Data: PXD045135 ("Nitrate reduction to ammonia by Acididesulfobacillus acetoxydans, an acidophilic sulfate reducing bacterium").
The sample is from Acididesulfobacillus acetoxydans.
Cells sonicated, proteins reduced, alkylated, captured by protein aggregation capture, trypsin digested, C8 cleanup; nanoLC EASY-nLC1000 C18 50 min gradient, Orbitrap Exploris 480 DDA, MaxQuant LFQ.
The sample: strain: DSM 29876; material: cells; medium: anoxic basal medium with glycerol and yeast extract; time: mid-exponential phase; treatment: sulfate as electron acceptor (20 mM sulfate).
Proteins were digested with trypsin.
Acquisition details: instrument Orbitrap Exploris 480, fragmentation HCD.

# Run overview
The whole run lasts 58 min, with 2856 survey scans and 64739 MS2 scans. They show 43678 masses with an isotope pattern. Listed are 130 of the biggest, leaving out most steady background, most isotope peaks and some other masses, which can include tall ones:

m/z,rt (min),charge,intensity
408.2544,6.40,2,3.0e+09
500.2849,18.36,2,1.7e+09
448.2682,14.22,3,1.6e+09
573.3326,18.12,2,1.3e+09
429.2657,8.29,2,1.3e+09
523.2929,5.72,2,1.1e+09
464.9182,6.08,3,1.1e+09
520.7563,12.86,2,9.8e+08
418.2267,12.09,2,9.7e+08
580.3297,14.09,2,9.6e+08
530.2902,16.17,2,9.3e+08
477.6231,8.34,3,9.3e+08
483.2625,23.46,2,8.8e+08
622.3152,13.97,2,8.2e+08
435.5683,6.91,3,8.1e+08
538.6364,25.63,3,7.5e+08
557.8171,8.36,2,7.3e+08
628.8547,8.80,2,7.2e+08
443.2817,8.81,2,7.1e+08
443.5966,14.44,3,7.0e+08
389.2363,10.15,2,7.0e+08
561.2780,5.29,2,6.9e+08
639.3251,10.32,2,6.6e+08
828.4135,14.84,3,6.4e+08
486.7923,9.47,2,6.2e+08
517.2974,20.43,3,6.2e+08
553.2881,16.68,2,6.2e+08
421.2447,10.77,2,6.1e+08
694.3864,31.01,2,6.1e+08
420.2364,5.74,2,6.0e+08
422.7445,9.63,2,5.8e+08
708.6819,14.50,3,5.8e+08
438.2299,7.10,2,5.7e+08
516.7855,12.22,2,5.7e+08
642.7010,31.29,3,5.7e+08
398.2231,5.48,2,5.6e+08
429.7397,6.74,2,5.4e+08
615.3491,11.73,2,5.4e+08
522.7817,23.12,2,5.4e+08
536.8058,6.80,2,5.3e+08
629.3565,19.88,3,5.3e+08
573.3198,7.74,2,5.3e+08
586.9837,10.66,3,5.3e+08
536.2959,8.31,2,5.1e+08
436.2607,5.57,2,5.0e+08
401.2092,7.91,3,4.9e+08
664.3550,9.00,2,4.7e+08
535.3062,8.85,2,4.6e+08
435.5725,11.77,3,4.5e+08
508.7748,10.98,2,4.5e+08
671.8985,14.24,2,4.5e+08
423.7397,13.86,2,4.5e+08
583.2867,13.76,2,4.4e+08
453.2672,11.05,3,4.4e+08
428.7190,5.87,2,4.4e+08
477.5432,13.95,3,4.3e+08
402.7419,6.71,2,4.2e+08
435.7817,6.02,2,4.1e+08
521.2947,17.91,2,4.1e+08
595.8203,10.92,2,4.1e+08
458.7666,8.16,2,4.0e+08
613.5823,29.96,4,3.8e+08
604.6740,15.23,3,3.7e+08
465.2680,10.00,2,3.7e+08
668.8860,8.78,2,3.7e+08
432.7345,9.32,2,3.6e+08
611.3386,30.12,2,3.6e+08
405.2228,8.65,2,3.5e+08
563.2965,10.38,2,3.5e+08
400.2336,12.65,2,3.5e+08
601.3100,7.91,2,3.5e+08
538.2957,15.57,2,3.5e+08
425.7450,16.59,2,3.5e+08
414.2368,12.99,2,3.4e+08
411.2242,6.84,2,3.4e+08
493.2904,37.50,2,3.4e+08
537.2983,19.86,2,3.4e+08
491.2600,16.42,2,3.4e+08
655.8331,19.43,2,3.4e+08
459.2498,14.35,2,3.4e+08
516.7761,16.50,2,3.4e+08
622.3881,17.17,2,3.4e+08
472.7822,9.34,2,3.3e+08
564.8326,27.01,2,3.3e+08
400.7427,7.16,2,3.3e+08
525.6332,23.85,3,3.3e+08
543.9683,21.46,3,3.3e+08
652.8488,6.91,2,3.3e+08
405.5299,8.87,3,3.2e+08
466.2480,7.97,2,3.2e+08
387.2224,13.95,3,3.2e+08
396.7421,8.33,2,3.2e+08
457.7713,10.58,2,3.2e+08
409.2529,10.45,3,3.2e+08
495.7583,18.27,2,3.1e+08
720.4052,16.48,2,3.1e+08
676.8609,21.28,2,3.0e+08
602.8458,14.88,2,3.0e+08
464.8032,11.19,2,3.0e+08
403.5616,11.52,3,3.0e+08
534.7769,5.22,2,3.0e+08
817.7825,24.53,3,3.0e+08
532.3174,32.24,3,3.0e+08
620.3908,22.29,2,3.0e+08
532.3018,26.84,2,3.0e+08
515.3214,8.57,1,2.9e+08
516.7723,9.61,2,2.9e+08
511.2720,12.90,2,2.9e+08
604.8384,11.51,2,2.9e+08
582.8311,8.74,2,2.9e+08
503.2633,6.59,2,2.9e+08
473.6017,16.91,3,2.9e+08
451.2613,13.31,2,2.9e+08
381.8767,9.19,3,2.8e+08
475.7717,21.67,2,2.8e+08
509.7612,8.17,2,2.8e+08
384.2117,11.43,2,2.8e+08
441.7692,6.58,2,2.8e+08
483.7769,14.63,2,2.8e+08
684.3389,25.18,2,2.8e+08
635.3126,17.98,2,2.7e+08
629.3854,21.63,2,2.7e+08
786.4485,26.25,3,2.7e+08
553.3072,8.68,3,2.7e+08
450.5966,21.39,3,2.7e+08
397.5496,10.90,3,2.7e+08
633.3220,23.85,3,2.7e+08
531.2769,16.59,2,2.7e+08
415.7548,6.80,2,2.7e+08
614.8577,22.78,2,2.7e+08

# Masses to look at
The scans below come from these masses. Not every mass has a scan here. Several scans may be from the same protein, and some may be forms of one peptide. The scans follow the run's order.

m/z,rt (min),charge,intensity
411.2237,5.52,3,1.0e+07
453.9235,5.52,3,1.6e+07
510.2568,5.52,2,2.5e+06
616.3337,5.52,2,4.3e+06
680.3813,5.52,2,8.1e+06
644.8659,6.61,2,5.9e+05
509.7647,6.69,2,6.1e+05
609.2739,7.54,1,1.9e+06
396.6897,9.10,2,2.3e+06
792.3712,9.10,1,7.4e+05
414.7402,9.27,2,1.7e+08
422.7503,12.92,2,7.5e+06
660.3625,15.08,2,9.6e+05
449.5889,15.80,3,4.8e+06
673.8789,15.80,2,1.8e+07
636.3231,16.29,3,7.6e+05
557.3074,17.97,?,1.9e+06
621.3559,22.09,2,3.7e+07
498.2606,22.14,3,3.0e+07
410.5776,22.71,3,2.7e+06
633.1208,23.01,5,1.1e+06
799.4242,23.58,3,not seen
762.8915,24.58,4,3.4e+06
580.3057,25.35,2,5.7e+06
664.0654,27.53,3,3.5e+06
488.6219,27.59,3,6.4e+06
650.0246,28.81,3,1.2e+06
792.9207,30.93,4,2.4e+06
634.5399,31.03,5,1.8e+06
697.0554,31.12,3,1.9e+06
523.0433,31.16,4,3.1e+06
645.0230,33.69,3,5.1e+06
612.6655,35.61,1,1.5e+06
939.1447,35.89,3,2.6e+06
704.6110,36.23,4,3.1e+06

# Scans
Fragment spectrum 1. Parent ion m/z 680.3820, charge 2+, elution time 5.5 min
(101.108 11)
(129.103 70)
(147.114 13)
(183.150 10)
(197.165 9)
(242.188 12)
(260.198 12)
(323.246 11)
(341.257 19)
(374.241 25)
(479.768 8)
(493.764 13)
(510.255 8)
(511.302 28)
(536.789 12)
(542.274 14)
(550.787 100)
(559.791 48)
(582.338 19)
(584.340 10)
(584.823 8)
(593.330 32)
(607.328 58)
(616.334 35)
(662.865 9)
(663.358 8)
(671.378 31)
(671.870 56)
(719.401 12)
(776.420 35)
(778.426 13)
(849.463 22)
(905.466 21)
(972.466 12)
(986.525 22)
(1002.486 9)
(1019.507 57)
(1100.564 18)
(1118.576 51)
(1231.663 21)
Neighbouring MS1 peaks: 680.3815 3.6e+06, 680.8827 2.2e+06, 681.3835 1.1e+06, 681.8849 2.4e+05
Matched peaks:
  147.11 y1 +K
  260.20 y2 +I
  374.24 y3 +N
  511.30 y4 +H
  582.34 y5 +A
  719.40 y6 +H
  776.42 y7 +G
  905.47 y8 +E
  1019.51 y9 +N
  510.26 y9^2
  1118.58 y10 +V
  559.79 y10^2
  1231.66 y11 +L
  616.33 y11^2
  242.19 b2 +KL
  341.26 b3 +V
  584.34 b5 +NE
  778.43 b7 +GH
  849.46 b8 +A
  986.53 b9 +H
  493.76 b9^2
  1100.56 b10 +N
  550.79 b10^2
  607.33 b11^2 +I
  129.10 y1-H2O
  1002.49 y9-NH3
  323.25 b3-H2O
  542.27 b10-NH3^2
  101.11 a1
  671.38 parent-H2O^2
  671.87 parent-NH3^2
Ranking: {"KLVNEGHAHNIK": "99%"}
Source protein: DNA-directed RNA polymerase subunit beta' (rpoC, A0A8S0WLQ8)

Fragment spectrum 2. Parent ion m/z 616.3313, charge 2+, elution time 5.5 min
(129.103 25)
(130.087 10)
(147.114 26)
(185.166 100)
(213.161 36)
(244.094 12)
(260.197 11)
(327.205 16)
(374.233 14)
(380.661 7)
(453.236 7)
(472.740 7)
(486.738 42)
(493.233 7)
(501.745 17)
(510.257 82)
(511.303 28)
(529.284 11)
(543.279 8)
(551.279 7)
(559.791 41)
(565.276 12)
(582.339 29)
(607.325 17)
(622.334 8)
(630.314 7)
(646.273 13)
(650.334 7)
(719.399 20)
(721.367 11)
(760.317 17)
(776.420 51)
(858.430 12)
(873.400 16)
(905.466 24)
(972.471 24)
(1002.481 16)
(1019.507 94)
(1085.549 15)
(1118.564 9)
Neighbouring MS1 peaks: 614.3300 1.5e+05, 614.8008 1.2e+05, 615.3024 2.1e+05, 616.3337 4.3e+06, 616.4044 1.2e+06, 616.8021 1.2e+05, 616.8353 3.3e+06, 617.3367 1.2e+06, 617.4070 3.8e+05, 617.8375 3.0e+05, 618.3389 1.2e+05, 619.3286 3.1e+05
Compared with scan 1, the neutral mass is about 128.10 Da lighter. The peaks in common include scan 1's y4, y5, y6, y7, y8, y9, y9^2 and y10^2. Shifted by that mass: scan 1's b3 to 213.16 (b2 here), b7 to 650.33 (b6 here), b8 to 721.37 (b7 here), b9 to 858.43 (b8 here), b10 to 972.47 (b9 here).
Matched peaks:
  147.11 y1 +K
  260.20 y2 +I
  511.30 y4 +HN
  582.34 y5 +A
  719.40 y6 +H
  776.42 y7 +G
  905.47 y8 +E
  453.24 y8^2
  1019.51 y9 +N
  510.26 y9^2
  559.79 y10^2 +V
  213.16 b2 +LV
  327.21 b3 +N
  650.33 b6 +EGH
  721.37 b7 +A
  858.43 b8 +H
  972.47 b9 +N
  486.74 b9^2
  1085.55 b10 +I
  543.28 b10^2
  129.10 y1-H2O
  130.09 y1-NH3
  1002.48 y9-NH3
  501.75 y9-NH3^2
  551.28 y10-NH3^2
  185.17 a2
  622.33 a6
  607.33 parent-H2O^2
  244.09 internal-NE
Ranking: {"LVNEGHAHNIK": "99%"}
Source protein: DNA-directed RNA polymerase subunit beta' (rpoC, A0A8S0WLQ8)

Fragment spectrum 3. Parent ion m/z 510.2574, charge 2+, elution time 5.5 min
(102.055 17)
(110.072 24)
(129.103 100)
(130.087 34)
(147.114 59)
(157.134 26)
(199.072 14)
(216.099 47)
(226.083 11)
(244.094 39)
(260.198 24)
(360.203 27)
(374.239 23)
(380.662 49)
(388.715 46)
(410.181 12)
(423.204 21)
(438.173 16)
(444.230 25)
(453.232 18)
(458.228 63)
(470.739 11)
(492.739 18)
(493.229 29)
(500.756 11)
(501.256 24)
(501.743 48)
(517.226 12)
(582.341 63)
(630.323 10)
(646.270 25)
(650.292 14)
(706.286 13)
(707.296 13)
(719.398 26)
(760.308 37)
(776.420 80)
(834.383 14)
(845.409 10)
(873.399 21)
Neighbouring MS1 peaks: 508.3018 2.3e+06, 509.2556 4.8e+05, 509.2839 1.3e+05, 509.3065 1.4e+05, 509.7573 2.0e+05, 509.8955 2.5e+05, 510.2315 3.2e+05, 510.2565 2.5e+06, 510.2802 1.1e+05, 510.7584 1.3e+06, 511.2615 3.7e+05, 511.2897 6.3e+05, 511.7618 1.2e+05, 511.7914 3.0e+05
Against scan 2, the neutral mass is about 212.15 Da lighter. The two peak together, so the shorter may have broken off the longer in the ion source. Recurring here: that scan's y1, y2, y5, y6, y7 and y8^2. Moved by the same mass, divided by the ion's charge: scan 2's b8 to 646.27 (b6 here), b9 to 760.31 (b7 here), b9^2 to 380.66 (b7^2 here), b10 to 873.40 (b8 here).
Matched peaks:
  147.11 y1 +K
  260.20 y2 +I
  374.24 y3 +N
  582.34 y5 +AH
  719.40 y6 +H
  360.20 y6^2
  776.42 y7 +G
  388.72 y7^2
  453.23 y8^2 +E
  244.09 b2 +NE
  438.17 b4 +GH
  646.27 b6 +AH
  760.31 b7 +N
  380.66 b7^2
  873.40 b8 +I
  129.10 y1-H2O
  130.09 y1-NH3
  444.23 y8-H2O^2
  226.08 b2-H2O
  216.10 a2
  410.18 a4
  845.41 a8
  501.26 parent-H2O^2
  501.74 parent-NH3^2
  102.06 imm E
  110.07 imm H
Ranking: {"NEGHAHNIK": "99%"}
Source protein: DNA-directed RNA polymerase subunit beta' (rpoC, A0A8S0WLQ8)

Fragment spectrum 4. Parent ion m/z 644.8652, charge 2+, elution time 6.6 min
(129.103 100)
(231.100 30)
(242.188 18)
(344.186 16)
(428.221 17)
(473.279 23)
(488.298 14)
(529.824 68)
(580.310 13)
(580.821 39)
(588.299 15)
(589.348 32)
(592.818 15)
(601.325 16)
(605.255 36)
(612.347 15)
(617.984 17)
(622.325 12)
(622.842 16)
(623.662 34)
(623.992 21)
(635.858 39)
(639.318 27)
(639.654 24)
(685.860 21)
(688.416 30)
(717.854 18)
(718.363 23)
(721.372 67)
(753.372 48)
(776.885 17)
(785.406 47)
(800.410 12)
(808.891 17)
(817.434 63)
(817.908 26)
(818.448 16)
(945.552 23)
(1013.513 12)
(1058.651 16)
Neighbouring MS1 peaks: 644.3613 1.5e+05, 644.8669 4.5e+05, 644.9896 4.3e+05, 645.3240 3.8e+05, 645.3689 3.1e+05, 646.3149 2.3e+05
Matched peaks:
  488.30 y4
  589.35 y5 +T
  688.42 y6 +V
  945.55 y8 +KE
  473.28 y8^2
  1058.65 y9 +L
  529.82 y9^2
  231.10 b2 +TE
  344.19 b3 +L
  601.33 b5 +KE
  129.10 y1-H2O
  635.86 parent-H2O^2
Ranking: {"TELKEVTGQRK": "99%"}
Source protein: DNA-directed RNA polymerase subunit beta' (rpoC, A0A8S0WLQ8)

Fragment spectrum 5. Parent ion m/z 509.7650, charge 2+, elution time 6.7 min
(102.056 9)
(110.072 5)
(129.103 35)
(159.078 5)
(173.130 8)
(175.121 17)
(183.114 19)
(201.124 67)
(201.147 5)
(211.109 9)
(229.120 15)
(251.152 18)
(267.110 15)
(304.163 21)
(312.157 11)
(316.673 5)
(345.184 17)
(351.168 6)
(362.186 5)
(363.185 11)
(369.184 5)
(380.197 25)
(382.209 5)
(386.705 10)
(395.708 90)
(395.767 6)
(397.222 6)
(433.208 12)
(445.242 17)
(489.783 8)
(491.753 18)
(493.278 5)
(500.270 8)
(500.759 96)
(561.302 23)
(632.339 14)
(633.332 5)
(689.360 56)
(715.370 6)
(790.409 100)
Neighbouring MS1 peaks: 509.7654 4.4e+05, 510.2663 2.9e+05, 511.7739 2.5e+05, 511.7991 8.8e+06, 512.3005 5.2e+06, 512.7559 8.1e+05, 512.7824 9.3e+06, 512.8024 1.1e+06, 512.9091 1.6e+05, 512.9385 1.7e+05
Matched peaks:
  175.12 y1 +R
  304.16 y2 +E
  433.21 y3 +E
  561.30 y4 +K
  632.34 y5 +A
  316.67 y5^2
  689.36 y6 +G
  345.18 y6^2
  790.41 y7 +T
  395.71 y7^2
  445.24 y8^2 +V
  229.12 b2 +EV
  715.37 b7
  386.71 y7-H2O^2
  211.11 b2-H2O
  312.16 b3-H2O
  102.06 a1
  201.12 a2
  500.76 parent-H2O^2
  159.08 internal-TG
Ranking: {"EVTGAKEER": "99%"}
Source protein: DNA-directed RNA polymerase subunit beta' (rpoC, A0A8S0WLQ8)

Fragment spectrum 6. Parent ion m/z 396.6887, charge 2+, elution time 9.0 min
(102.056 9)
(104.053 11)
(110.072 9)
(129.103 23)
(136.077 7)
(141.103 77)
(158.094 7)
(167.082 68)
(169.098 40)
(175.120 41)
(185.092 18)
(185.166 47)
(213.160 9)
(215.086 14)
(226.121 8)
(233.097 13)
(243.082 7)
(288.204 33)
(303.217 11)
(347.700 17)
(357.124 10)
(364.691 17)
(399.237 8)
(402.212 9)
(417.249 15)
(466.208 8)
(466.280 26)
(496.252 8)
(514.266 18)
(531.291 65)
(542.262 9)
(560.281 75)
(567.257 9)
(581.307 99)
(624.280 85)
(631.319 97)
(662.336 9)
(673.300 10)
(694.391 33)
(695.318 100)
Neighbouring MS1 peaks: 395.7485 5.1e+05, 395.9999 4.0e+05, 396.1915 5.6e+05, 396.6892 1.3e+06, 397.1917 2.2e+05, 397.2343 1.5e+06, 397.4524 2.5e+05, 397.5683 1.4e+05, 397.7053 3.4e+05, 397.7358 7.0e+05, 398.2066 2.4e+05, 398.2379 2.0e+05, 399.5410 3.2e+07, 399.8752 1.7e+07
Matched peaks:
  175.12 y1 +R
  466.21 y4 +GM(+15.99)S
  567.26 y5 +T
  624.28 y6 +G
  695.32 y7 +A
  169.10 b2 +PA
  226.12 b3 +G
  158.09 y1-NH3
  402.21 y4-CH4SO
  560.28 y6-CH4SO
  631.32 y7-CH4SO
  141.10 a2
  364.69 parent-CH4SO^2
  104.05 imm M
Ranking: {"PAGTGM(+15.99)SR": "99%"}
Source protein: DNA-directed RNA polymerase subunit beta' (rpoC, A0A8S0WLQ8)

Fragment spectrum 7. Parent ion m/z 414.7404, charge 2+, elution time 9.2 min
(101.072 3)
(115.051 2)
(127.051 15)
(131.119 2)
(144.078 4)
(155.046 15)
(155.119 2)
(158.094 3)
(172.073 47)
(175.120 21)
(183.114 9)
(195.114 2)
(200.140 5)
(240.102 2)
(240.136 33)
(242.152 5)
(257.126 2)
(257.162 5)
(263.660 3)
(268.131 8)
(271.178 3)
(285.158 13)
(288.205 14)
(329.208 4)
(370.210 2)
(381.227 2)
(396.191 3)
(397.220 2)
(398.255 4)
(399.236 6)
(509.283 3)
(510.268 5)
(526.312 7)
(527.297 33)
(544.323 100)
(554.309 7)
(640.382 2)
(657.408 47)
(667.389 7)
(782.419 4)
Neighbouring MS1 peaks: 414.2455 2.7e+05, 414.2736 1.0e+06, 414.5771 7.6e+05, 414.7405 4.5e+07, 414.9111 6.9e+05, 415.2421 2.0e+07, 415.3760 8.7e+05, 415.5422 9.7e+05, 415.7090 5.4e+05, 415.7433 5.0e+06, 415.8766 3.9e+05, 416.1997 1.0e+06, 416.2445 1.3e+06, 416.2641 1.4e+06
Matched peaks:
  175.12 y1 +R
  288.21 y2 +L
  544.32 y4 +QQ
  657.41 y5 +I
  329.21 y5^2
  172.07 b2 +GN
  285.16 b3 +I
  158.09 y1-NH3
  271.18 y2-NH3
  398.26 y3-H2O
  399.24 y3-NH3
  526.31 y4-H2O
  527.30 y4-NH3
  640.38 y5-NH3
  155.05 b2-NH3
  268.13 b3-NH3
  396.19 b4-NH3
  144.08 a2
  257.16 a3
  242.15 internal-IQ
  257.13 internal-QQ
  370.21 internal-IQQ
  101.07 imm Q
Ranking: {"GNIQQLR": "95%"}
Source protein: DNA-directed RNA polymerase subunit beta' (rpoC, A0A8S0WLQ8)

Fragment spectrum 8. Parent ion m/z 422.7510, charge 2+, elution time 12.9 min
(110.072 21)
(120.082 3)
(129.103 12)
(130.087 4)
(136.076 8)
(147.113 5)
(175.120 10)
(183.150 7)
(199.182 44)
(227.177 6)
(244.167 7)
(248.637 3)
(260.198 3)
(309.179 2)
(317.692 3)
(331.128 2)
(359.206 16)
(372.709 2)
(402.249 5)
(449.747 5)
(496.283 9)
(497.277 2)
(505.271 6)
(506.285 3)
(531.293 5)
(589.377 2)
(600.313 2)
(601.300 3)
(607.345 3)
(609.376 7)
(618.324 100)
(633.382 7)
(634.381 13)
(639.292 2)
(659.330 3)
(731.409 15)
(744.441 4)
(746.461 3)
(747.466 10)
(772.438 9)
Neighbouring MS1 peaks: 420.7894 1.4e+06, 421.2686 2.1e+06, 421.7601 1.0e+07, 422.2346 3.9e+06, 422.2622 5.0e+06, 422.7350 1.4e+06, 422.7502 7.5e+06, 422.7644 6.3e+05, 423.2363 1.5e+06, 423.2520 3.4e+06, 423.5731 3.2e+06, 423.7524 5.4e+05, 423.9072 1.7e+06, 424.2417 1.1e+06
Matched peaks:
  175.12 y1 +R
  402.25 y3 +NL
  531.29 y4 +E
  618.32 y5 +S
  731.41 y6 +I
  227.18 b2 +LI
  600.31 y5-H2O
  601.30 y5-NH3
  199.18 a2
  331.13 internal-SEN
Ranking: {"LISENLR": "98%"}
Source protein: 1,3-propanediol dehydrogenase (DEACI_0773, A0A8S0VVU0)
Likely co-fragmented peptide: RIPELYHPSR (3+, m/z 423.24): y3 359.21, b5 609.38, y5 659.33, b6 772.44

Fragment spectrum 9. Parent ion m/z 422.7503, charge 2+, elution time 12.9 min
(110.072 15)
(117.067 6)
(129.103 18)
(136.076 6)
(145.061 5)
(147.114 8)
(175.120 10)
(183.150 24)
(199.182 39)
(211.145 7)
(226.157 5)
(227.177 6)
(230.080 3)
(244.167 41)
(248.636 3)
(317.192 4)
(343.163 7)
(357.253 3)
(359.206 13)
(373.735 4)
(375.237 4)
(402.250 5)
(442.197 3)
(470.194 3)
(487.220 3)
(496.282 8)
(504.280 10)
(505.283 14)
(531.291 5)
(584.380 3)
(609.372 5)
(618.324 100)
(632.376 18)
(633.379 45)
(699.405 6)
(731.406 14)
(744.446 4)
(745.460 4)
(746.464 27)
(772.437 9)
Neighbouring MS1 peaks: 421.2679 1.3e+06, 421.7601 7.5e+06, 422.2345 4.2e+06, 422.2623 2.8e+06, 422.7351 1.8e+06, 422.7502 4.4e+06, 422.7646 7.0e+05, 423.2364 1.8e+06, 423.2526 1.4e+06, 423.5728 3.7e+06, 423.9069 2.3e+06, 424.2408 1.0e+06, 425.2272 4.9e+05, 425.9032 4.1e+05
The same precursor as scan 8 and at about the same time. The peaks in common include that scan's b2, y1, y3, y4, y5 and y6.
Matched peaks:
  175.12 y1 +R
  402.25 y3 +NL
  531.29 y4 +E
  618.32 y5 +S
  731.41 y6 +I
  227.18 b2 +LI
  199.18 a2
Ranking: {"LISENLR": "95%"}
Source protein: 1,3-propanediol dehydrogenase (DEACI_0773, A0A8S0VVU0)
Likely co-fragmented peptide: GSDNLIPK (2+, m/z 422.23): b2 145.06, y1 147.11, y2 244.17, y3 357.25, b5 487.22, y5 584.38, y6 699.41

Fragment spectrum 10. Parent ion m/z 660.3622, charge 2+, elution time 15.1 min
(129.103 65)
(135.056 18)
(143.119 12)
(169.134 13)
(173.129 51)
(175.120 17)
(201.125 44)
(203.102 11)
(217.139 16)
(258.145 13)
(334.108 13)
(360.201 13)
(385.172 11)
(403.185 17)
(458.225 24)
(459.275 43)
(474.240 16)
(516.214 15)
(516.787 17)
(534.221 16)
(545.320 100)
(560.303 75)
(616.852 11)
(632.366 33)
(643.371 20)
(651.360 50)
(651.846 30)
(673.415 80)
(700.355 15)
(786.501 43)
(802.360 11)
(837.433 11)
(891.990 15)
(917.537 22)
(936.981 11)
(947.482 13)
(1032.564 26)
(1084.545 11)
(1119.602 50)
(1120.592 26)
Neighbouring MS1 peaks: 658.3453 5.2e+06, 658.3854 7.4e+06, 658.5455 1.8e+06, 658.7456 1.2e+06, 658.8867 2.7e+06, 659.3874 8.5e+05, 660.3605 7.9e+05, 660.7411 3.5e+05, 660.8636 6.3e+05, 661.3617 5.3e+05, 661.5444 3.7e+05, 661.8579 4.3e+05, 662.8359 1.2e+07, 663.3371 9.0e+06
Matched peaks:
  175.12 y1 +R
  360.20 y3 +QG
  545.32 y5 +GK
  673.42 y6 +K
  786.50 y7 +L
  917.54 y8 +M
  459.28 y8^2
  1032.56 y9 +D
  516.79 y9^2
  1119.60 y10 +S
  560.30 y10^2
  616.85 y11^2 +L
  201.13 b2 +SL
  403.19 b4 +SD
  385.17 b4-H2O
  516.21 b5-H2O
  173.13 a2
  651.36 parent-H2O^2
  651.85 parent-NH3^2
  334.11 internal-SDM
Ranking: {"SLSDMLKGKQGR": "99%"}
Source protein: DNA-directed RNA polymerase subunit beta' (rpoC, A0A8S0WLQ8)

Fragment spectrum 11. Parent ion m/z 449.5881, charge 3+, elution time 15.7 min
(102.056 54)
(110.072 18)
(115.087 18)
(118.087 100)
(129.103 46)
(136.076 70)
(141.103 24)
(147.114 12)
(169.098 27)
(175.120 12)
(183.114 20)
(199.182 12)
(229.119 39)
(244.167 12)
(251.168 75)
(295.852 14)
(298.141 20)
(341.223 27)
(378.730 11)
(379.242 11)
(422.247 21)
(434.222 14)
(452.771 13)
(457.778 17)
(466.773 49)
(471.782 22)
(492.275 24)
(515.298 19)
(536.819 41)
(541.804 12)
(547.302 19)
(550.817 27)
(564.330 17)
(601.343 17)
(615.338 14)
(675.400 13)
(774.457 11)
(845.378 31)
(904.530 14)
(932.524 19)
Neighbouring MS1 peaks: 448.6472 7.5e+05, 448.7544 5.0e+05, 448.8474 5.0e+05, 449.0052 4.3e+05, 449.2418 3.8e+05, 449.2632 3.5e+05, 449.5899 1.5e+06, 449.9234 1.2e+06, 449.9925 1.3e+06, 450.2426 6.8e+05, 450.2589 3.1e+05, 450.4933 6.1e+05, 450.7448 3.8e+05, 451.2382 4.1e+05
Matched peaks:
  118.09 y1 +V
  434.22 b3 +YRN
  547.30 b4 +L
  675.40 b5 +K
  774.46 b6 +V
  932.52 b8 +SA
  466.77 b8^2
  515.30 b9^2 +P
  550.82 b10^2 +A
  615.34 b11^2 +E
  229.12 y2-H2O
  378.73 b6-H2O^2
  422.25 b7-H2O^2
  541.80 b10-H2O^2
  141.10 internal-AP-CO
  169.10 internal-AP
  298.14 internal-PAE
  102.06 imm E
  136.08 imm Y
Ranking: {"YRNLKVSAPAEV": "99%"}
Source protein: DNA-directed RNA polymerase subunit beta' (rpoC, A0A8S0WLQ8)

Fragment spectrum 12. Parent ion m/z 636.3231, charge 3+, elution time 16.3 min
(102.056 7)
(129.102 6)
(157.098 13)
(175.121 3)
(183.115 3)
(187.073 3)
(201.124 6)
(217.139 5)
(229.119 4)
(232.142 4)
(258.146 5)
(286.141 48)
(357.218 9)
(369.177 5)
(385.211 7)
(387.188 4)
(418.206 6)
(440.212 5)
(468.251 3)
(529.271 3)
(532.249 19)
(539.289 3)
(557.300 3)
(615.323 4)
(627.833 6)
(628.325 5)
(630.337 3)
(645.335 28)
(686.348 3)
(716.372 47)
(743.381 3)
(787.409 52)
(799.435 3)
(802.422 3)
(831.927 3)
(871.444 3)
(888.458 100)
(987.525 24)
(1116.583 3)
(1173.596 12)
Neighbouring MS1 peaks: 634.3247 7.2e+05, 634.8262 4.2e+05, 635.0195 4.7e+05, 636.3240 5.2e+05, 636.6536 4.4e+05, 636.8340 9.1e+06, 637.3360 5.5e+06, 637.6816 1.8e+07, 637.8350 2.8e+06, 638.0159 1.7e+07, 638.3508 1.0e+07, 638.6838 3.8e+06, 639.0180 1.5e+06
Matched peaks:
  175.12 y1 +R
  686.35 y6
  888.46 y16^2
  217.14 a2
  102.06 imm E
Ranking: {"MIAGHLQEVNQATHAMR": "45%", "something else": "55%"}
Source protein: Methyl-accepting chemotaxis (MCP) signaling domain protein (DEACI_1608, A0A8S0Y2L4), if the peptide is right
Likely co-fragmented peptide: VGEVTAALNGEGR (2+, m/z 636.83): b2 157.10, y2 232.14, b3 286.14, b4 385.21, y4 418.21, y5 532.25, y6 645.34, y7 716.37, y8 787.41, y10 987.53

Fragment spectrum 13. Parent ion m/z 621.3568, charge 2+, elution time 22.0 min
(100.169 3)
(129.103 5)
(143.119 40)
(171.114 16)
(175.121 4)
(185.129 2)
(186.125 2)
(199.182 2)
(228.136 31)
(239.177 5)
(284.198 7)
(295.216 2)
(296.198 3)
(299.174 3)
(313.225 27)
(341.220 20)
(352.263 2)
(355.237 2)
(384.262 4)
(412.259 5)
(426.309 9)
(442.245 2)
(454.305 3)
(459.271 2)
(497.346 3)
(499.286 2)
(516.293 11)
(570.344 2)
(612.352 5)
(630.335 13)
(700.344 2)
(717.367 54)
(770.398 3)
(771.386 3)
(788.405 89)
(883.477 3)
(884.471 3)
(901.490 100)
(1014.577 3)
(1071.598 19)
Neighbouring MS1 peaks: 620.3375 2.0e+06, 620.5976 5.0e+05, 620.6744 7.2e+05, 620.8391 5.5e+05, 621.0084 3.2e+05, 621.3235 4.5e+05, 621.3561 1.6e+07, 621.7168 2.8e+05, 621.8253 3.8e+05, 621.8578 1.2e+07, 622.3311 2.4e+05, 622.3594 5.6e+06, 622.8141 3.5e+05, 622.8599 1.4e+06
Matched peaks:
  175.12 y1 +R
  459.27 y4 +GNI
  516.29 y5 +G
  630.34 y6 +N
  717.37 y7 +S
  788.41 y8 +A
  901.49 y9 +L
  1014.58 y10 +I
  1071.60 y11 +G
  171.11 b2 +GI
  228.14 b3 +G
  341.22 b4 +I
  454.31 b5 +L
  442.25 y4-NH3
  700.34 y7-NH3
  770.40 y8-H2O
  771.39 y8-NH3
  883.48 y9-H2O
  884.47 y9-NH3
  143.12 a2
  313.23 a4
  426.31 a5
  612.35 parent-H2O^2
  185.13 internal-LA
  284.20 internal-IGI
  355.24 internal-GILA
Ranking: {"GIGILASNGGNIR": "99%"}
Source protein: 1,3-propanediol dehydrogenase (DEACI_0773, A0A8S0VVU0)

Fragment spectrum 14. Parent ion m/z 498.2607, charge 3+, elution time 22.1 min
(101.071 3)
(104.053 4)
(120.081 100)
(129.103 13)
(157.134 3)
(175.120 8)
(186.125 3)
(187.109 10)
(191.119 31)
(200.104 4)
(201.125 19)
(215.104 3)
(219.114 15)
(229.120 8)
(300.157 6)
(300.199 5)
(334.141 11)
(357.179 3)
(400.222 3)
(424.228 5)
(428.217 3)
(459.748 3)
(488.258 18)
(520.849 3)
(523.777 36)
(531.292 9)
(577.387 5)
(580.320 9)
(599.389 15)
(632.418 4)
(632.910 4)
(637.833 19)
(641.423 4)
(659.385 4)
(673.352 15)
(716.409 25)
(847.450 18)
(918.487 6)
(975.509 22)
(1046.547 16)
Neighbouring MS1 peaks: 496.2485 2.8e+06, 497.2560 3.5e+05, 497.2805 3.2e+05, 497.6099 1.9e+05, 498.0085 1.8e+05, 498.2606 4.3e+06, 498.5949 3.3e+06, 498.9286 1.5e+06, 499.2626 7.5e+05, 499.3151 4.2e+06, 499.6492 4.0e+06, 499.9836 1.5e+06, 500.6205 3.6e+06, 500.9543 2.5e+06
Matched peaks:
  175.12 y1 +R
  531.29 y4 +NIE
  659.39 y5 +K
  716.41 y6 +G
  847.45 y7 +M
  424.23 y7^2
  918.49 y8 +A
  459.75 y8^2
  975.51 y9 +G
  488.26 y9^2
  1046.55 y10 +A
  523.78 y10^2
  580.32 y11^2 +I
  637.83 y12^2 +D
  673.35 y13^2 +A
  219.11 b2 +FA
  334.14 b3 +D
  400.22 y3-NH3
  191.12 a2
  186.13 internal-GK
  200.10 internal-AGA
  201.13 internal-DI-CO
  229.12 internal-DI
  300.16 internal-ADI
  357.18 internal-NIE
  104.05 imm M
  120.08 imm F
Ranking: {"FADIAGAMGKNIER": "99%"}
Source protein: 1,3-propanediol dehydrogenase (DEACI_0773, A0A8S0VVU0)

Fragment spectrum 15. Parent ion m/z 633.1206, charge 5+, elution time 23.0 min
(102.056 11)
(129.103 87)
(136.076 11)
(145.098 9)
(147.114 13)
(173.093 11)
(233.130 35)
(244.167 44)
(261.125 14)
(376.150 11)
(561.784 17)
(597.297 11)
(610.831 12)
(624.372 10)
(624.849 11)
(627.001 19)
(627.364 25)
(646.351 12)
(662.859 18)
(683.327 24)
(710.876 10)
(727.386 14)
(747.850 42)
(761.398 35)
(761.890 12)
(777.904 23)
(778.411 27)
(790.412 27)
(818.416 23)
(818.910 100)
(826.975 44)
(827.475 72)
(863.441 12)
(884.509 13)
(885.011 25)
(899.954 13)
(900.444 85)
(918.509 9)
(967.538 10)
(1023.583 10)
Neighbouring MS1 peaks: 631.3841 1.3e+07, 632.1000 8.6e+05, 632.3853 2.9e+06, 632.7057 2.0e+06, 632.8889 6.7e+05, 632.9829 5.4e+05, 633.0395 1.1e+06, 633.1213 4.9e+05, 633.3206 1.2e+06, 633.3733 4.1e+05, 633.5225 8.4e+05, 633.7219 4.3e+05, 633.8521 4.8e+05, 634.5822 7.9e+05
Matched peaks:
  147.11 y1 +K
  967.54 y8
  662.86 y12^2
  727.39 y13^2 +E
  777.90 y14^2 +T
  561.78 b10^2
  597.30 b11^2 +A
  683.33 b13^2 +GD
  747.85 b14^2 +E
  129.10 y1-H2O
  102.06 imm E
  778.41 y14^2 iso1
Ranking: {"LRVHDGDTVEAGDELTEGSVNPHDMLKVK": "90%"}
Source protein: DNA-directed RNA polymerase subunit beta' (rpoC, A0A8S0WLQ8)

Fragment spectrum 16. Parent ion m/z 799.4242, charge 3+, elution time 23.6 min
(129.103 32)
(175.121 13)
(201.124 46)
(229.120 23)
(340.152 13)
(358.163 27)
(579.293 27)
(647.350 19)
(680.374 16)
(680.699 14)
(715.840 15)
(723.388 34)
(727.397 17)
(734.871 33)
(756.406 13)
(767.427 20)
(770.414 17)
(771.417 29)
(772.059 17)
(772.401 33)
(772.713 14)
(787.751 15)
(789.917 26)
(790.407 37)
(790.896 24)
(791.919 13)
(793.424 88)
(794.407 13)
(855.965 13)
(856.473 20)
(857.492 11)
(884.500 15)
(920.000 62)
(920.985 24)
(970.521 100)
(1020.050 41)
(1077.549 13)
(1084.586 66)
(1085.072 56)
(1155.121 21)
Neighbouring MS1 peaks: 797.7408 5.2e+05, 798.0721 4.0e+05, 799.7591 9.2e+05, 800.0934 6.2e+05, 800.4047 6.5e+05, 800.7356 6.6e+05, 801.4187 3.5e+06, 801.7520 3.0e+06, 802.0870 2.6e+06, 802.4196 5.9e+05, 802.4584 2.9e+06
Against scan 5, the neutral mass is about 1377.74 Da heavier. Recurring here: that scan's b2 and y1. Moved by the same mass, divided by the ion's charge: scan 5's y7^2 to 1084.59 (y19^2 here).
Matched peaks:
  175.12 y1 +R
  579.29 y5
  793.42 y7 +TI
  727.40 y12^2
  791.92 y13^2 +E
  855.97 y14^2 +K
  920.00 y16^2 +GA
  970.52 y17^2 +T
  1020.05 y18^2 +V
  680.37 y18^3
  1084.59 y19^2 +E
  723.39 y19^3
  756.41 y20^3 +V
  229.12 b2 +EV
  358.16 b3 +E
  340.15 b3-H2O
  201.12 a2
  856.47 y14^2 iso1
Ranking: {"EVEVTGAKEERIVYTIPYGSR": "99%"}
Source protein: DNA-directed RNA polymerase subunit beta' (rpoC, A0A8S0WLQ8)

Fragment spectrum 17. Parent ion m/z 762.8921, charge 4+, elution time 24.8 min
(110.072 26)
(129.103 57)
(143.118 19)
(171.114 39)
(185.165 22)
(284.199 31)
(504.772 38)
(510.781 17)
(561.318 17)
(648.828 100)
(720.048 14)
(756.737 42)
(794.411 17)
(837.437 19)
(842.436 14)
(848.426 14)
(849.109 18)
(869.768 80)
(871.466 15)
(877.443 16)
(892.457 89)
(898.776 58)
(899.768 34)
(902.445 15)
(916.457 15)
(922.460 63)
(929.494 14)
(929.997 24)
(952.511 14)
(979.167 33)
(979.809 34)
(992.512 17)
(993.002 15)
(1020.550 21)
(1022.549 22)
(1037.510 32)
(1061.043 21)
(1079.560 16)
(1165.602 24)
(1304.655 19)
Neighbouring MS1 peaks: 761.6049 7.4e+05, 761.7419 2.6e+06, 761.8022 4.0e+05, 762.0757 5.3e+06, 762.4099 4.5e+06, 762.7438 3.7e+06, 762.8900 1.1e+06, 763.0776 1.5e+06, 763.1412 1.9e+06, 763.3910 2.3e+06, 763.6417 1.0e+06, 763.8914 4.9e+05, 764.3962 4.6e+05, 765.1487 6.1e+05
Matched peaks:
  892.46 y7
  1020.55 y8 +K
  510.78 y8^2
  842.44 y14^2
  992.51 y16^2 +NW
  1061.04 y17^2 +H
  794.41 y19^3 +M(+15.99)I
  869.77 y21^3 +PE
  898.78 y22^3 +S
  922.46 y23^3 +A
  979.17 y25^3 +GL
  171.11 b2 +IG
  284.20 b3 +L
  143.12 a2
  110.07 imm H
Ranking: {"IGLASPEM(+15.99)IHNWSYGEVKKPETINYR": "90%"}
Source protein: DNA-directed RNA polymerase subunit beta' (rpoC, A0A8S0WLQ8)

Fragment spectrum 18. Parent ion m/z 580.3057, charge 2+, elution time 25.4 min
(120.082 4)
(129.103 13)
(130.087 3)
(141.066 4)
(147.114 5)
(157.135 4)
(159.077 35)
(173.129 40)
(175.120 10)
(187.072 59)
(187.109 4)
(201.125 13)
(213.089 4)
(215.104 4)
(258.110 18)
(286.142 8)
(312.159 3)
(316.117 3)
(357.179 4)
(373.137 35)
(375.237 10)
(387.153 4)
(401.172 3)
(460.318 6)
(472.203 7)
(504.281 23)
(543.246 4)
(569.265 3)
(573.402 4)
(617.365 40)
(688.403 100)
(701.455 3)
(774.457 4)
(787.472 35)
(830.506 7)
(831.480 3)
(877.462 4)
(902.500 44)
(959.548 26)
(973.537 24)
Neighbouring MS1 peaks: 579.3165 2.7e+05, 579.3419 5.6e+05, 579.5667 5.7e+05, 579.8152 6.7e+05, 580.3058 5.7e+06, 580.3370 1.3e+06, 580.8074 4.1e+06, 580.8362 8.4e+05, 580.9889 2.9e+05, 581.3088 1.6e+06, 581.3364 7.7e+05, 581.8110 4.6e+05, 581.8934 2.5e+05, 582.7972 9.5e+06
Matched peaks:
  175.12 y1 +R
  375.24 y3 +SI
  504.28 y4 +E
  617.37 y5 +I
  688.40 y6 +A
  787.47 y7 +V
  902.50 y8 +D
  973.54 y9 +A
  187.07 b2 +DA
  258.11 b3 +A
  373.14 b4 +D
  472.20 b5 +V
  543.25 b6 +A
  159.08 a2
  173.13 internal-SI-CO
  187.11 internal-DV-CO
  201.13 internal-SI
  215.10 internal-DV
  286.14 internal-ADV
  357.18 internal-AADV
Ranking: {"DAADVAIESIR": "99%"}
Source protein: 1,3-propanediol dehydrogenase (DEACI_0773, A0A8S0VVU0)

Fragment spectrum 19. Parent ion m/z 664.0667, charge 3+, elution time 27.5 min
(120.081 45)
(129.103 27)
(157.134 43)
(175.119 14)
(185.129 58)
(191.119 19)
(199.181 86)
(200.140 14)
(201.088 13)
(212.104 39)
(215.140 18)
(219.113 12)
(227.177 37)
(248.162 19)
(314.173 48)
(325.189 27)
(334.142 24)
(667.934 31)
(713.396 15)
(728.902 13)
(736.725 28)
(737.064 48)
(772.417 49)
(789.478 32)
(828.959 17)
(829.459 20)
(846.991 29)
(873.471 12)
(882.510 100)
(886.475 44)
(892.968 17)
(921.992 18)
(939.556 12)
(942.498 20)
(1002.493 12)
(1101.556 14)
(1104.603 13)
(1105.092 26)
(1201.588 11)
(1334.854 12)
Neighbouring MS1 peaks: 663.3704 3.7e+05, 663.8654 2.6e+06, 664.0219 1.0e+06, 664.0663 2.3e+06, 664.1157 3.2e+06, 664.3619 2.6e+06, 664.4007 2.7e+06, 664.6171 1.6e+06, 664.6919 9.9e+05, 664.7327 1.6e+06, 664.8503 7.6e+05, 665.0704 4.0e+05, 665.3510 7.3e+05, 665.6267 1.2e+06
Matched peaks:
  248.16 y2 +TK
  1334.85 y13
  667.93 y13^2
  789.48 y16^2 +GGE
  846.99 y17^2 +D
  882.51 y18^2 +A
  227.18 b2 +II
  129.10 y1-H2O
  199.18 a2
Ranking: {"IIADGGEPAVARPVLLGITK": "90%"}
Source protein: DNA-directed RNA polymerase subunit beta' (rpoC, A0A8S0WLQ8)

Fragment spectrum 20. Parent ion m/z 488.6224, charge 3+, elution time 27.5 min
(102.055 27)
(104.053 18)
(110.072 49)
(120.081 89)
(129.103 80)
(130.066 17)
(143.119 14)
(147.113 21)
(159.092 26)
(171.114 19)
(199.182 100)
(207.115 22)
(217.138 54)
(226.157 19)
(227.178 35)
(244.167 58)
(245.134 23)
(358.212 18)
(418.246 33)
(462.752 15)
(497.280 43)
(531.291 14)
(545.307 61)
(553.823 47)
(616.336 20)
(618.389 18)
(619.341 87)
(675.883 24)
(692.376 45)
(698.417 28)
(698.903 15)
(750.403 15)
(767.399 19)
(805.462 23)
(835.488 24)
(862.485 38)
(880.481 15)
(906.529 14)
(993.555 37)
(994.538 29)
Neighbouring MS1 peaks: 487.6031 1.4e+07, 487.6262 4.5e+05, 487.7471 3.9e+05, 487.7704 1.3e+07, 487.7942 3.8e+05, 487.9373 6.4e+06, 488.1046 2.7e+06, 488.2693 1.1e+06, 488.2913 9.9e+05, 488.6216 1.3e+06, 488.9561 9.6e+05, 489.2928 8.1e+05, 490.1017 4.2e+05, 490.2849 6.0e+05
Matched peaks:
  147.11 y1 +K
  244.17 y2 +P
  698.42 y6
  835.49 y7 +H
  418.25 y7^2
  906.53 y8 +A
  619.34 y11^2 +MLS
  675.88 y12^2 +L
  227.18 b2 +LL
  358.21 b3 +M
  880.48 b8
  993.56 b9 +I
  497.28 b9^2
  553.82 b10^2 +L
  129.10 y1-H2O
  226.16 y2-H2O
  545.31 b10-NH3^2
  199.18 a2
  217.14 internal-LM-CO
  245.13 internal-LM
  104.05 imm M
  110.07 imm H
Ranking: {"LLMLSAHNILNPK": "99%"}
Source protein: DNA-directed RNA polymerase subunit beta' (rpoC, A0A8S0WLQ8)

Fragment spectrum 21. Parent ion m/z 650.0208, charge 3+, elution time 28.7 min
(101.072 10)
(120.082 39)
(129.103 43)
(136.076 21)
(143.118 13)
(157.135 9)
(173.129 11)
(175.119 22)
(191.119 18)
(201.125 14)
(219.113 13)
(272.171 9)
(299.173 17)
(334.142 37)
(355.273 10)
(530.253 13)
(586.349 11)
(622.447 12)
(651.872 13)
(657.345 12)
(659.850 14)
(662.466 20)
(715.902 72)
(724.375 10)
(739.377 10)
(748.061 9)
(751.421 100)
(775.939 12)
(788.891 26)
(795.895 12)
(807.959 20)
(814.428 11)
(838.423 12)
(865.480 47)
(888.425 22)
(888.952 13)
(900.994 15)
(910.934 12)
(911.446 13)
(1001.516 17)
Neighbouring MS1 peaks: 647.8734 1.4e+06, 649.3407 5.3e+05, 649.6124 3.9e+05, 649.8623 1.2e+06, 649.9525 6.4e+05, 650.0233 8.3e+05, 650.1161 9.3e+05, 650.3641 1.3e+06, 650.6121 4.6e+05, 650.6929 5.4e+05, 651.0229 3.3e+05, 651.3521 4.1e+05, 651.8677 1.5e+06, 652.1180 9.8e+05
Against scan 14, the neutral mass is about 455.28 Da heavier. Shared peaks include scan 14's b2, b3 and y1. Moved by the same mass, divided by the ion's charge: scan 14's y7^2 to 651.87 (y11^2 here), y9^2 to 715.90 (y13^2 here), y10^2 to 751.42 (y14^2 here), y11^2 to 807.96 (y15^2 here), y12^2 to 865.48 (y16^2 here).
Matched peaks:
  175.12 y1 +R
  586.35 y10^2
  651.87 y11^2 +M
  715.90 y13^2 +GA
  751.42 y14^2 +A
  807.96 y15^2 +I
  865.48 y16^2 +D
  900.99 y17^2 +A
  219.11 b2 +FA
  334.14 b3 +D
  530.25 b11-NH3^2
  191.12 a2
  173.13 internal-LS-CO
  201.13 internal-LS
  120.08 imm F
Ranking: {"FADIAGAMGKNIERLSVR": "90%"}
Source protein: 1,3-propanediol dehydrogenase (DEACI_0773, A0A8S0VVU0)

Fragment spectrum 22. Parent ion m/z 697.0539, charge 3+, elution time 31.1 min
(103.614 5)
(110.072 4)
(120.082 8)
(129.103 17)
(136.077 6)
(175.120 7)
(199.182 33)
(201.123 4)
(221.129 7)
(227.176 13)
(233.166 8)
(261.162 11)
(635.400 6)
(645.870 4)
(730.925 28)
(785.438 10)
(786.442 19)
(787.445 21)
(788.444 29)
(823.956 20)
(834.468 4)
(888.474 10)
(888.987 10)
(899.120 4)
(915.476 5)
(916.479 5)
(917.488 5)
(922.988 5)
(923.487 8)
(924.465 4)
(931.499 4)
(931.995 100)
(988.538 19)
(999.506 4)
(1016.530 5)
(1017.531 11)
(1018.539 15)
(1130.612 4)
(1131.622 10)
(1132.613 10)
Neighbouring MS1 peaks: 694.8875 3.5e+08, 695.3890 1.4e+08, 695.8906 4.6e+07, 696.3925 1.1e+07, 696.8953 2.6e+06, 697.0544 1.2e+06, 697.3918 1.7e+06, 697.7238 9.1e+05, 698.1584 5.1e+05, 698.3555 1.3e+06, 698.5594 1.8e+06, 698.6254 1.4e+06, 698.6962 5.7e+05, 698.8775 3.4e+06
Matched peaks:
  175.12 y1 +R
  645.87 y10^2
  730.93 y12^2 +GL
  788.44 y13^2 +D
  823.96 y14^2 +A
  888.47 y15^2 +E
  932.00 y16^2 +S
  988.54 y17^2 +L
  227.18 b2 +IL
  922.99 y16-H2O^2
  923.49 y16-NH3^2
  199.18 a2
  201.12 internal-LS
  136.08 imm Y
Ranking: {"ILSEADGLVAKIEQQYRR": "90%"}
Source protein: DNA-directed RNA polymerase subunit beta' (rpoC, A0A8S0WLQ8)

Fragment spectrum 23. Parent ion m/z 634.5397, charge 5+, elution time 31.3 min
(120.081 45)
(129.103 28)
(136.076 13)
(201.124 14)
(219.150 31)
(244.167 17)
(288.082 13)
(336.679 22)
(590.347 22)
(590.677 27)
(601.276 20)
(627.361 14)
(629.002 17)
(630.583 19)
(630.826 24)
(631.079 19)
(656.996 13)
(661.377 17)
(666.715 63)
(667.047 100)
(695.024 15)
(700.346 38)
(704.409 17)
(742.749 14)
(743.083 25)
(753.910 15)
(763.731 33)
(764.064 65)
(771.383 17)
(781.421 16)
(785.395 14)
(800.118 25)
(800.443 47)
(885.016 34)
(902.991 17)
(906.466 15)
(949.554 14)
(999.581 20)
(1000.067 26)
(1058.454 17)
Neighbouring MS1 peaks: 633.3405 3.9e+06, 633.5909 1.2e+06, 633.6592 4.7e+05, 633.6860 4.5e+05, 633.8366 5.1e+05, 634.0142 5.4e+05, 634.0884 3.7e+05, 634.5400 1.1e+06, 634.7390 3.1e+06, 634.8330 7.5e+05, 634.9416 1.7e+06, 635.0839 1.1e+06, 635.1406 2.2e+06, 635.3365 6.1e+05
Matched peaks:
  244.17 y2 +PK
  885.02 y15^2
  590.35 y15^3
  666.72 y17^3 +TQ
  704.41 y18^3 +I
  742.75 y19^3 +D
  601.28 b6
  700.35 b7 +V
  771.38 b8 +A
  1058.45 b11 +GDD
  129.10 y1-H2O
  288.08 internal-GDD
  120.08 imm F
  590.68 y15^3 iso1
  667.05 y17^3 iso1
  743.08 y19^3 iso1
Ranking: {"TFHTGGVAGDDITQGLPRVEELFEARKPK": "90%"}
Source protein: DNA-directed RNA polymerase subunit beta' (rpoC, A0A8S0WLQ8)

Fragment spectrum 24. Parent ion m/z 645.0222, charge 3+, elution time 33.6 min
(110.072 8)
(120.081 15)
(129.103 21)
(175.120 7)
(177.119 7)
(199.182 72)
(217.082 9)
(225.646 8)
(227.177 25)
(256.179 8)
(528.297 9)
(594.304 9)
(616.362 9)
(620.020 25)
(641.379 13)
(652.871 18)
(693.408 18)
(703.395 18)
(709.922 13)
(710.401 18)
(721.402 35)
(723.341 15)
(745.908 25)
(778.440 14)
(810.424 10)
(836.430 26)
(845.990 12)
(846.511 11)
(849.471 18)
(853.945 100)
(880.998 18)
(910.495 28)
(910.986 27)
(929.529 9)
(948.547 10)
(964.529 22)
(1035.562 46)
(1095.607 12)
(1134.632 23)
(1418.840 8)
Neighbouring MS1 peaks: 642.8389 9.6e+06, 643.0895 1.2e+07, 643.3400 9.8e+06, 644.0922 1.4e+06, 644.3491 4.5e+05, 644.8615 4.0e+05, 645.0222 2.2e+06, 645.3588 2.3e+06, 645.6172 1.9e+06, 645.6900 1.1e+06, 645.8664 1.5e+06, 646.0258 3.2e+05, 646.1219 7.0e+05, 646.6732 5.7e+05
Against scan 22, the neutral mass is about 156.10 Da lighter. Recurring here: scan 22's b2 and y1. Moved by the same mass, divided by the ion's charge: scan 22's y12^2 to 652.87 (y11^2 here), y14^2 to 745.91 (y13^2 here), y15^2 to 810.42 (y14^2 here), y16^2 to 853.95 (y15^2 here), y17^2 to 910.50 (y16^2 here).
Matched peaks:
  175.12 y1 +R
  594.30 y4 +QQY
  723.34 y5 +E
  836.43 y6 +I
  964.53 y7 +K
  1035.56 y8 +A
  1134.63 y9 +V
  652.87 y11^2 +GL
  745.91 y13^2 +AD
  810.42 y14^2 +E
  853.95 y15^2 +S
  910.50 y16^2 +L
  227.18 b2 +IL
  199.18 a2
  217.08 internal-SE
Ranking: {"ILSEADGLVAKIEQQYR": "99%"}
Source protein: DNA-directed RNA polymerase subunit beta' (rpoC, A0A8S0WLQ8)
Likely co-fragmented peptide: RVPPPSSPPSASPLLFVAHLANAPR (4+, m/z 645.36): b2 256.18, y6 641.38, b7 721.40, y7 778.44, y8 849.47, y9 948.55, y10 1095.61, y13 1418.84

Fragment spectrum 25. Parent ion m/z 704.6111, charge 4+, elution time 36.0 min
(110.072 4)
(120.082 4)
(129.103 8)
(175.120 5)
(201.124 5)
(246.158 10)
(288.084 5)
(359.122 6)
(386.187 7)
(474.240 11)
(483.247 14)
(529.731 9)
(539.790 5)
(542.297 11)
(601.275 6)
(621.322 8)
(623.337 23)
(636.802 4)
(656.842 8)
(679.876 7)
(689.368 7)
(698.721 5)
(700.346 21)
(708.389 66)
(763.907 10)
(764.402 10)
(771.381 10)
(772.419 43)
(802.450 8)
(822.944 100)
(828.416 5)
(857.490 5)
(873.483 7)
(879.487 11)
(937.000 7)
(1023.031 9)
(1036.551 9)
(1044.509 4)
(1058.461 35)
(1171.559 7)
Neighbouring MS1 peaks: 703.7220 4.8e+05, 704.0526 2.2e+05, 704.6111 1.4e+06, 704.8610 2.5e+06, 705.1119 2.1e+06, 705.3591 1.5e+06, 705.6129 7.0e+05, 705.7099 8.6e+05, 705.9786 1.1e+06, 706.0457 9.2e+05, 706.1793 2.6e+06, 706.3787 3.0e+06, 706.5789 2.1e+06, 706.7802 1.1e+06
Compared with scan 23, the neutral mass is about 353.25 Da lighter. Recurring here: that scan's b6, b7, b8 and b11. Moved by the same mass, divided by the ion's charge: that scan's y15^2 to 708.39 (y12^2 here).
Matched peaks:
  175.12 y1 +R
  246.16 y2 +A
  764.40 y6
  623.34 y10^2
  679.88 y11^2 +L
  708.39 y12^2 +G
  772.42 y13^2 +Q
  822.94 y14^2 +T
  879.49 y15^2 +I
  937.00 y16^2 +D
  1023.03 y18^2 +GD
  386.19 b3 +TFH
  601.28 b6 +TGG
  700.35 b7 +V
  771.38 b8 +A
  1058.46 b11 +GDD
  529.73 b11^2
  1171.56 b12 +I
  636.80 b13^2 +T
  763.91 y13-NH3^2
  288.08 internal-GDD
  359.12 internal-AGDD
  110.07 imm H
  120.08 imm F
Ranking: {"TFHTGGVAGDDITQGLPRVEELFEAR": "99%"}
Source protein: DNA-directed RNA polymerase subunit beta' (rpoC, A0A8S0WLQ8)
Likely co-fragmented peptide: DVHRDLQTIYALFPSGPGK (3+, m/z 705.38): y6 542.30, y7 689.37, y8 802.45, y9 873.48, y10 1036.55

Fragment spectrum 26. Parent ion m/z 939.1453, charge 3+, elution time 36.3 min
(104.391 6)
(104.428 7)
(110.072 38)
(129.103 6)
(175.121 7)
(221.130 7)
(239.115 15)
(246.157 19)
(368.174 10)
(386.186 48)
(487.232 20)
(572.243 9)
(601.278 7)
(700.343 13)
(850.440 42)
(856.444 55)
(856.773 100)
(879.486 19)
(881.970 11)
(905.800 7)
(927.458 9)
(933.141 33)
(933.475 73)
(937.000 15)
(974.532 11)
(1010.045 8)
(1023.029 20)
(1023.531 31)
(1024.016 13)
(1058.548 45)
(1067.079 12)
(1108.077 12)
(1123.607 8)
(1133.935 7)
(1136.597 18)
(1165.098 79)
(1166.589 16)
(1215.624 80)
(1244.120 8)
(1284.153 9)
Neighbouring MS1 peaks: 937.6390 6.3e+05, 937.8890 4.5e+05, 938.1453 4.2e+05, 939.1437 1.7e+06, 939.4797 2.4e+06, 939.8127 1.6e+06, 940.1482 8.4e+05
Same neutral mass as scan 25, in a different charge state and at about the same time. Shared peaks include scan 25's b3, b6, b7, y1, y2, y15^2, y16^2 and y18^2.
Matched peaks:
  175.12 y1 +R
  246.16 y2 +A
  879.49 y15^2
  937.00 y16^2 +D
  1023.03 y18^2 +GD
  1058.55 y19^2 +A
  1108.08 y20^2 +V
  1136.60 y21^2 +G
  1165.10 y22^2 +G
  1215.62 y23^2 +T
  1284.15 y24^2 +H
  856.44 y24^3
  386.19 b3 +TFH
  487.23 b4 +T
  601.28 b6 +GG
  700.34 b7 +V
  368.17 b3-H2O
  221.13 a2
  933.14 parent-H2O^3
  933.48 parent-NH3^3
  239.12 internal-HT
  110.07 imm H
  856.77 y24^3 iso1
  1023.53 y18^2 iso1
Ranking: {"TFHTGGVAGDDITQGLPRVEELFEAR": "90%"}
Source protein: DNA-directed RNA polymerase subunit beta' (rpoC, A0A8S0WLQ8)

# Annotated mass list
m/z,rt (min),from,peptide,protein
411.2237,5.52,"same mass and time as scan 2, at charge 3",LVNEGHAHNIK,rpoC
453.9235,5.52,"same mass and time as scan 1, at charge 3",KLVNEGHAHNIK,rpoC
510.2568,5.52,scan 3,NEGHAHNIK,rpoC
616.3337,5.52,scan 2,LVNEGHAHNIK,rpoC
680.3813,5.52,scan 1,KLVNEGHAHNIK,rpoC
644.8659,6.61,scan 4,TELKEVTGQRK,rpoC
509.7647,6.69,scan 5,EVTGAKEER,rpoC
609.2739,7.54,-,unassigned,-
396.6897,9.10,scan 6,PAGTGM(+15.99)SR,rpoC
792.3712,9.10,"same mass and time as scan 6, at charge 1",PAGTGM(+15.99)SR,rpoC
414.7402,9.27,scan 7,GNIQQLR,rpoC
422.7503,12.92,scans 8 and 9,LISENLR,"1,3-propanediol dehydrogenase (A0A8S0VVU0)"
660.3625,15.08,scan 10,SLSDMLKGKQGR,rpoC
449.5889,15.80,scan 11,YRNLKVSAPAEV,rpoC
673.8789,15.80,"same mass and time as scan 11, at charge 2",YRNLKVSAPAEV,rpoC
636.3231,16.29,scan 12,MIAGHLQEVNQATHAMR (only a guess),"Methyl-accepting chemotaxis (MCP) signaling domain protein (A0A8S0Y2L4), if the peptide is right"
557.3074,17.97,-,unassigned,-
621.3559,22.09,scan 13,GIGILASNGGNIR,"1,3-propanediol dehydrogenase (A0A8S0VVU0)"
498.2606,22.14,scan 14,FADIAGAMGKNIER,"1,3-propanediol dehydrogenase (A0A8S0VVU0)"
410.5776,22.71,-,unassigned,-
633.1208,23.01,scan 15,LRVHDGDTVEAGDELTEGSVNPHDMLKVK,rpoC
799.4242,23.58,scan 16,EVEVTGAKEERIVYTIPYGSR,rpoC
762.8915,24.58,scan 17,IGLASPEM(+15.99)IHNWSYGEVKKPETINYR,rpoC
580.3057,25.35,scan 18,DAADVAIESIR,"1,3-propanediol dehydrogenase (A0A8S0VVU0)"
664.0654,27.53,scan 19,IIADGGEPAVARPVLLGITK,rpoC
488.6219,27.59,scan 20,LLMLSAHNILNPK,rpoC
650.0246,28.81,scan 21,FADIAGAMGKNIERLSVR,"1,3-propanediol dehydrogenase (A0A8S0VVU0)"
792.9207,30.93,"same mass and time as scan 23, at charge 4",TFHTGGVAGDDITQGLPRVEELFEARKPK,rpoC
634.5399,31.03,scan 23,TFHTGGVAGDDITQGLPRVEELFEARKPK,rpoC
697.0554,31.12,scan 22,ILSEADGLVAKIEQQYRR,rpoC
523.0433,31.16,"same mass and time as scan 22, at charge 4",ILSEADGLVAKIEQQYRR,rpoC
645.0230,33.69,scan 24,ILSEADGLVAKIEQQYR,rpoC
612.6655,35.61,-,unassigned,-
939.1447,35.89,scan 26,TFHTGGVAGDDITQGLPRVEELFEAR,rpoC
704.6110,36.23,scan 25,TFHTGGVAGDDITQGLPRVEELFEAR,rpoC

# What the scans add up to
- Scans 1, 2, 3, 4, 5, 6, 7, 10, 11, 15, 16, 17, 19, 20, 22, 23, 24, 25 and 26: 18 peptides of DNA-directed RNA polymerase subunit beta' (rpoC, A0A8S0WLQ8). These scans cover residues 12-37, 193-203, 315-326, 373-384, 471-483, 639-656, 703-709, 904-932, 954-1003, 1071-1090 and 1137-1156 of its 1156 residues.
- Scans 8, 9, 13, 14, 18 and 21: 5 peptides of 1,3-propanediol dehydrogenase (DEACI_0773, A0A8S0VVU0). These scans cover residues 110-122, 226-232 and 304-332 of its 387 residues.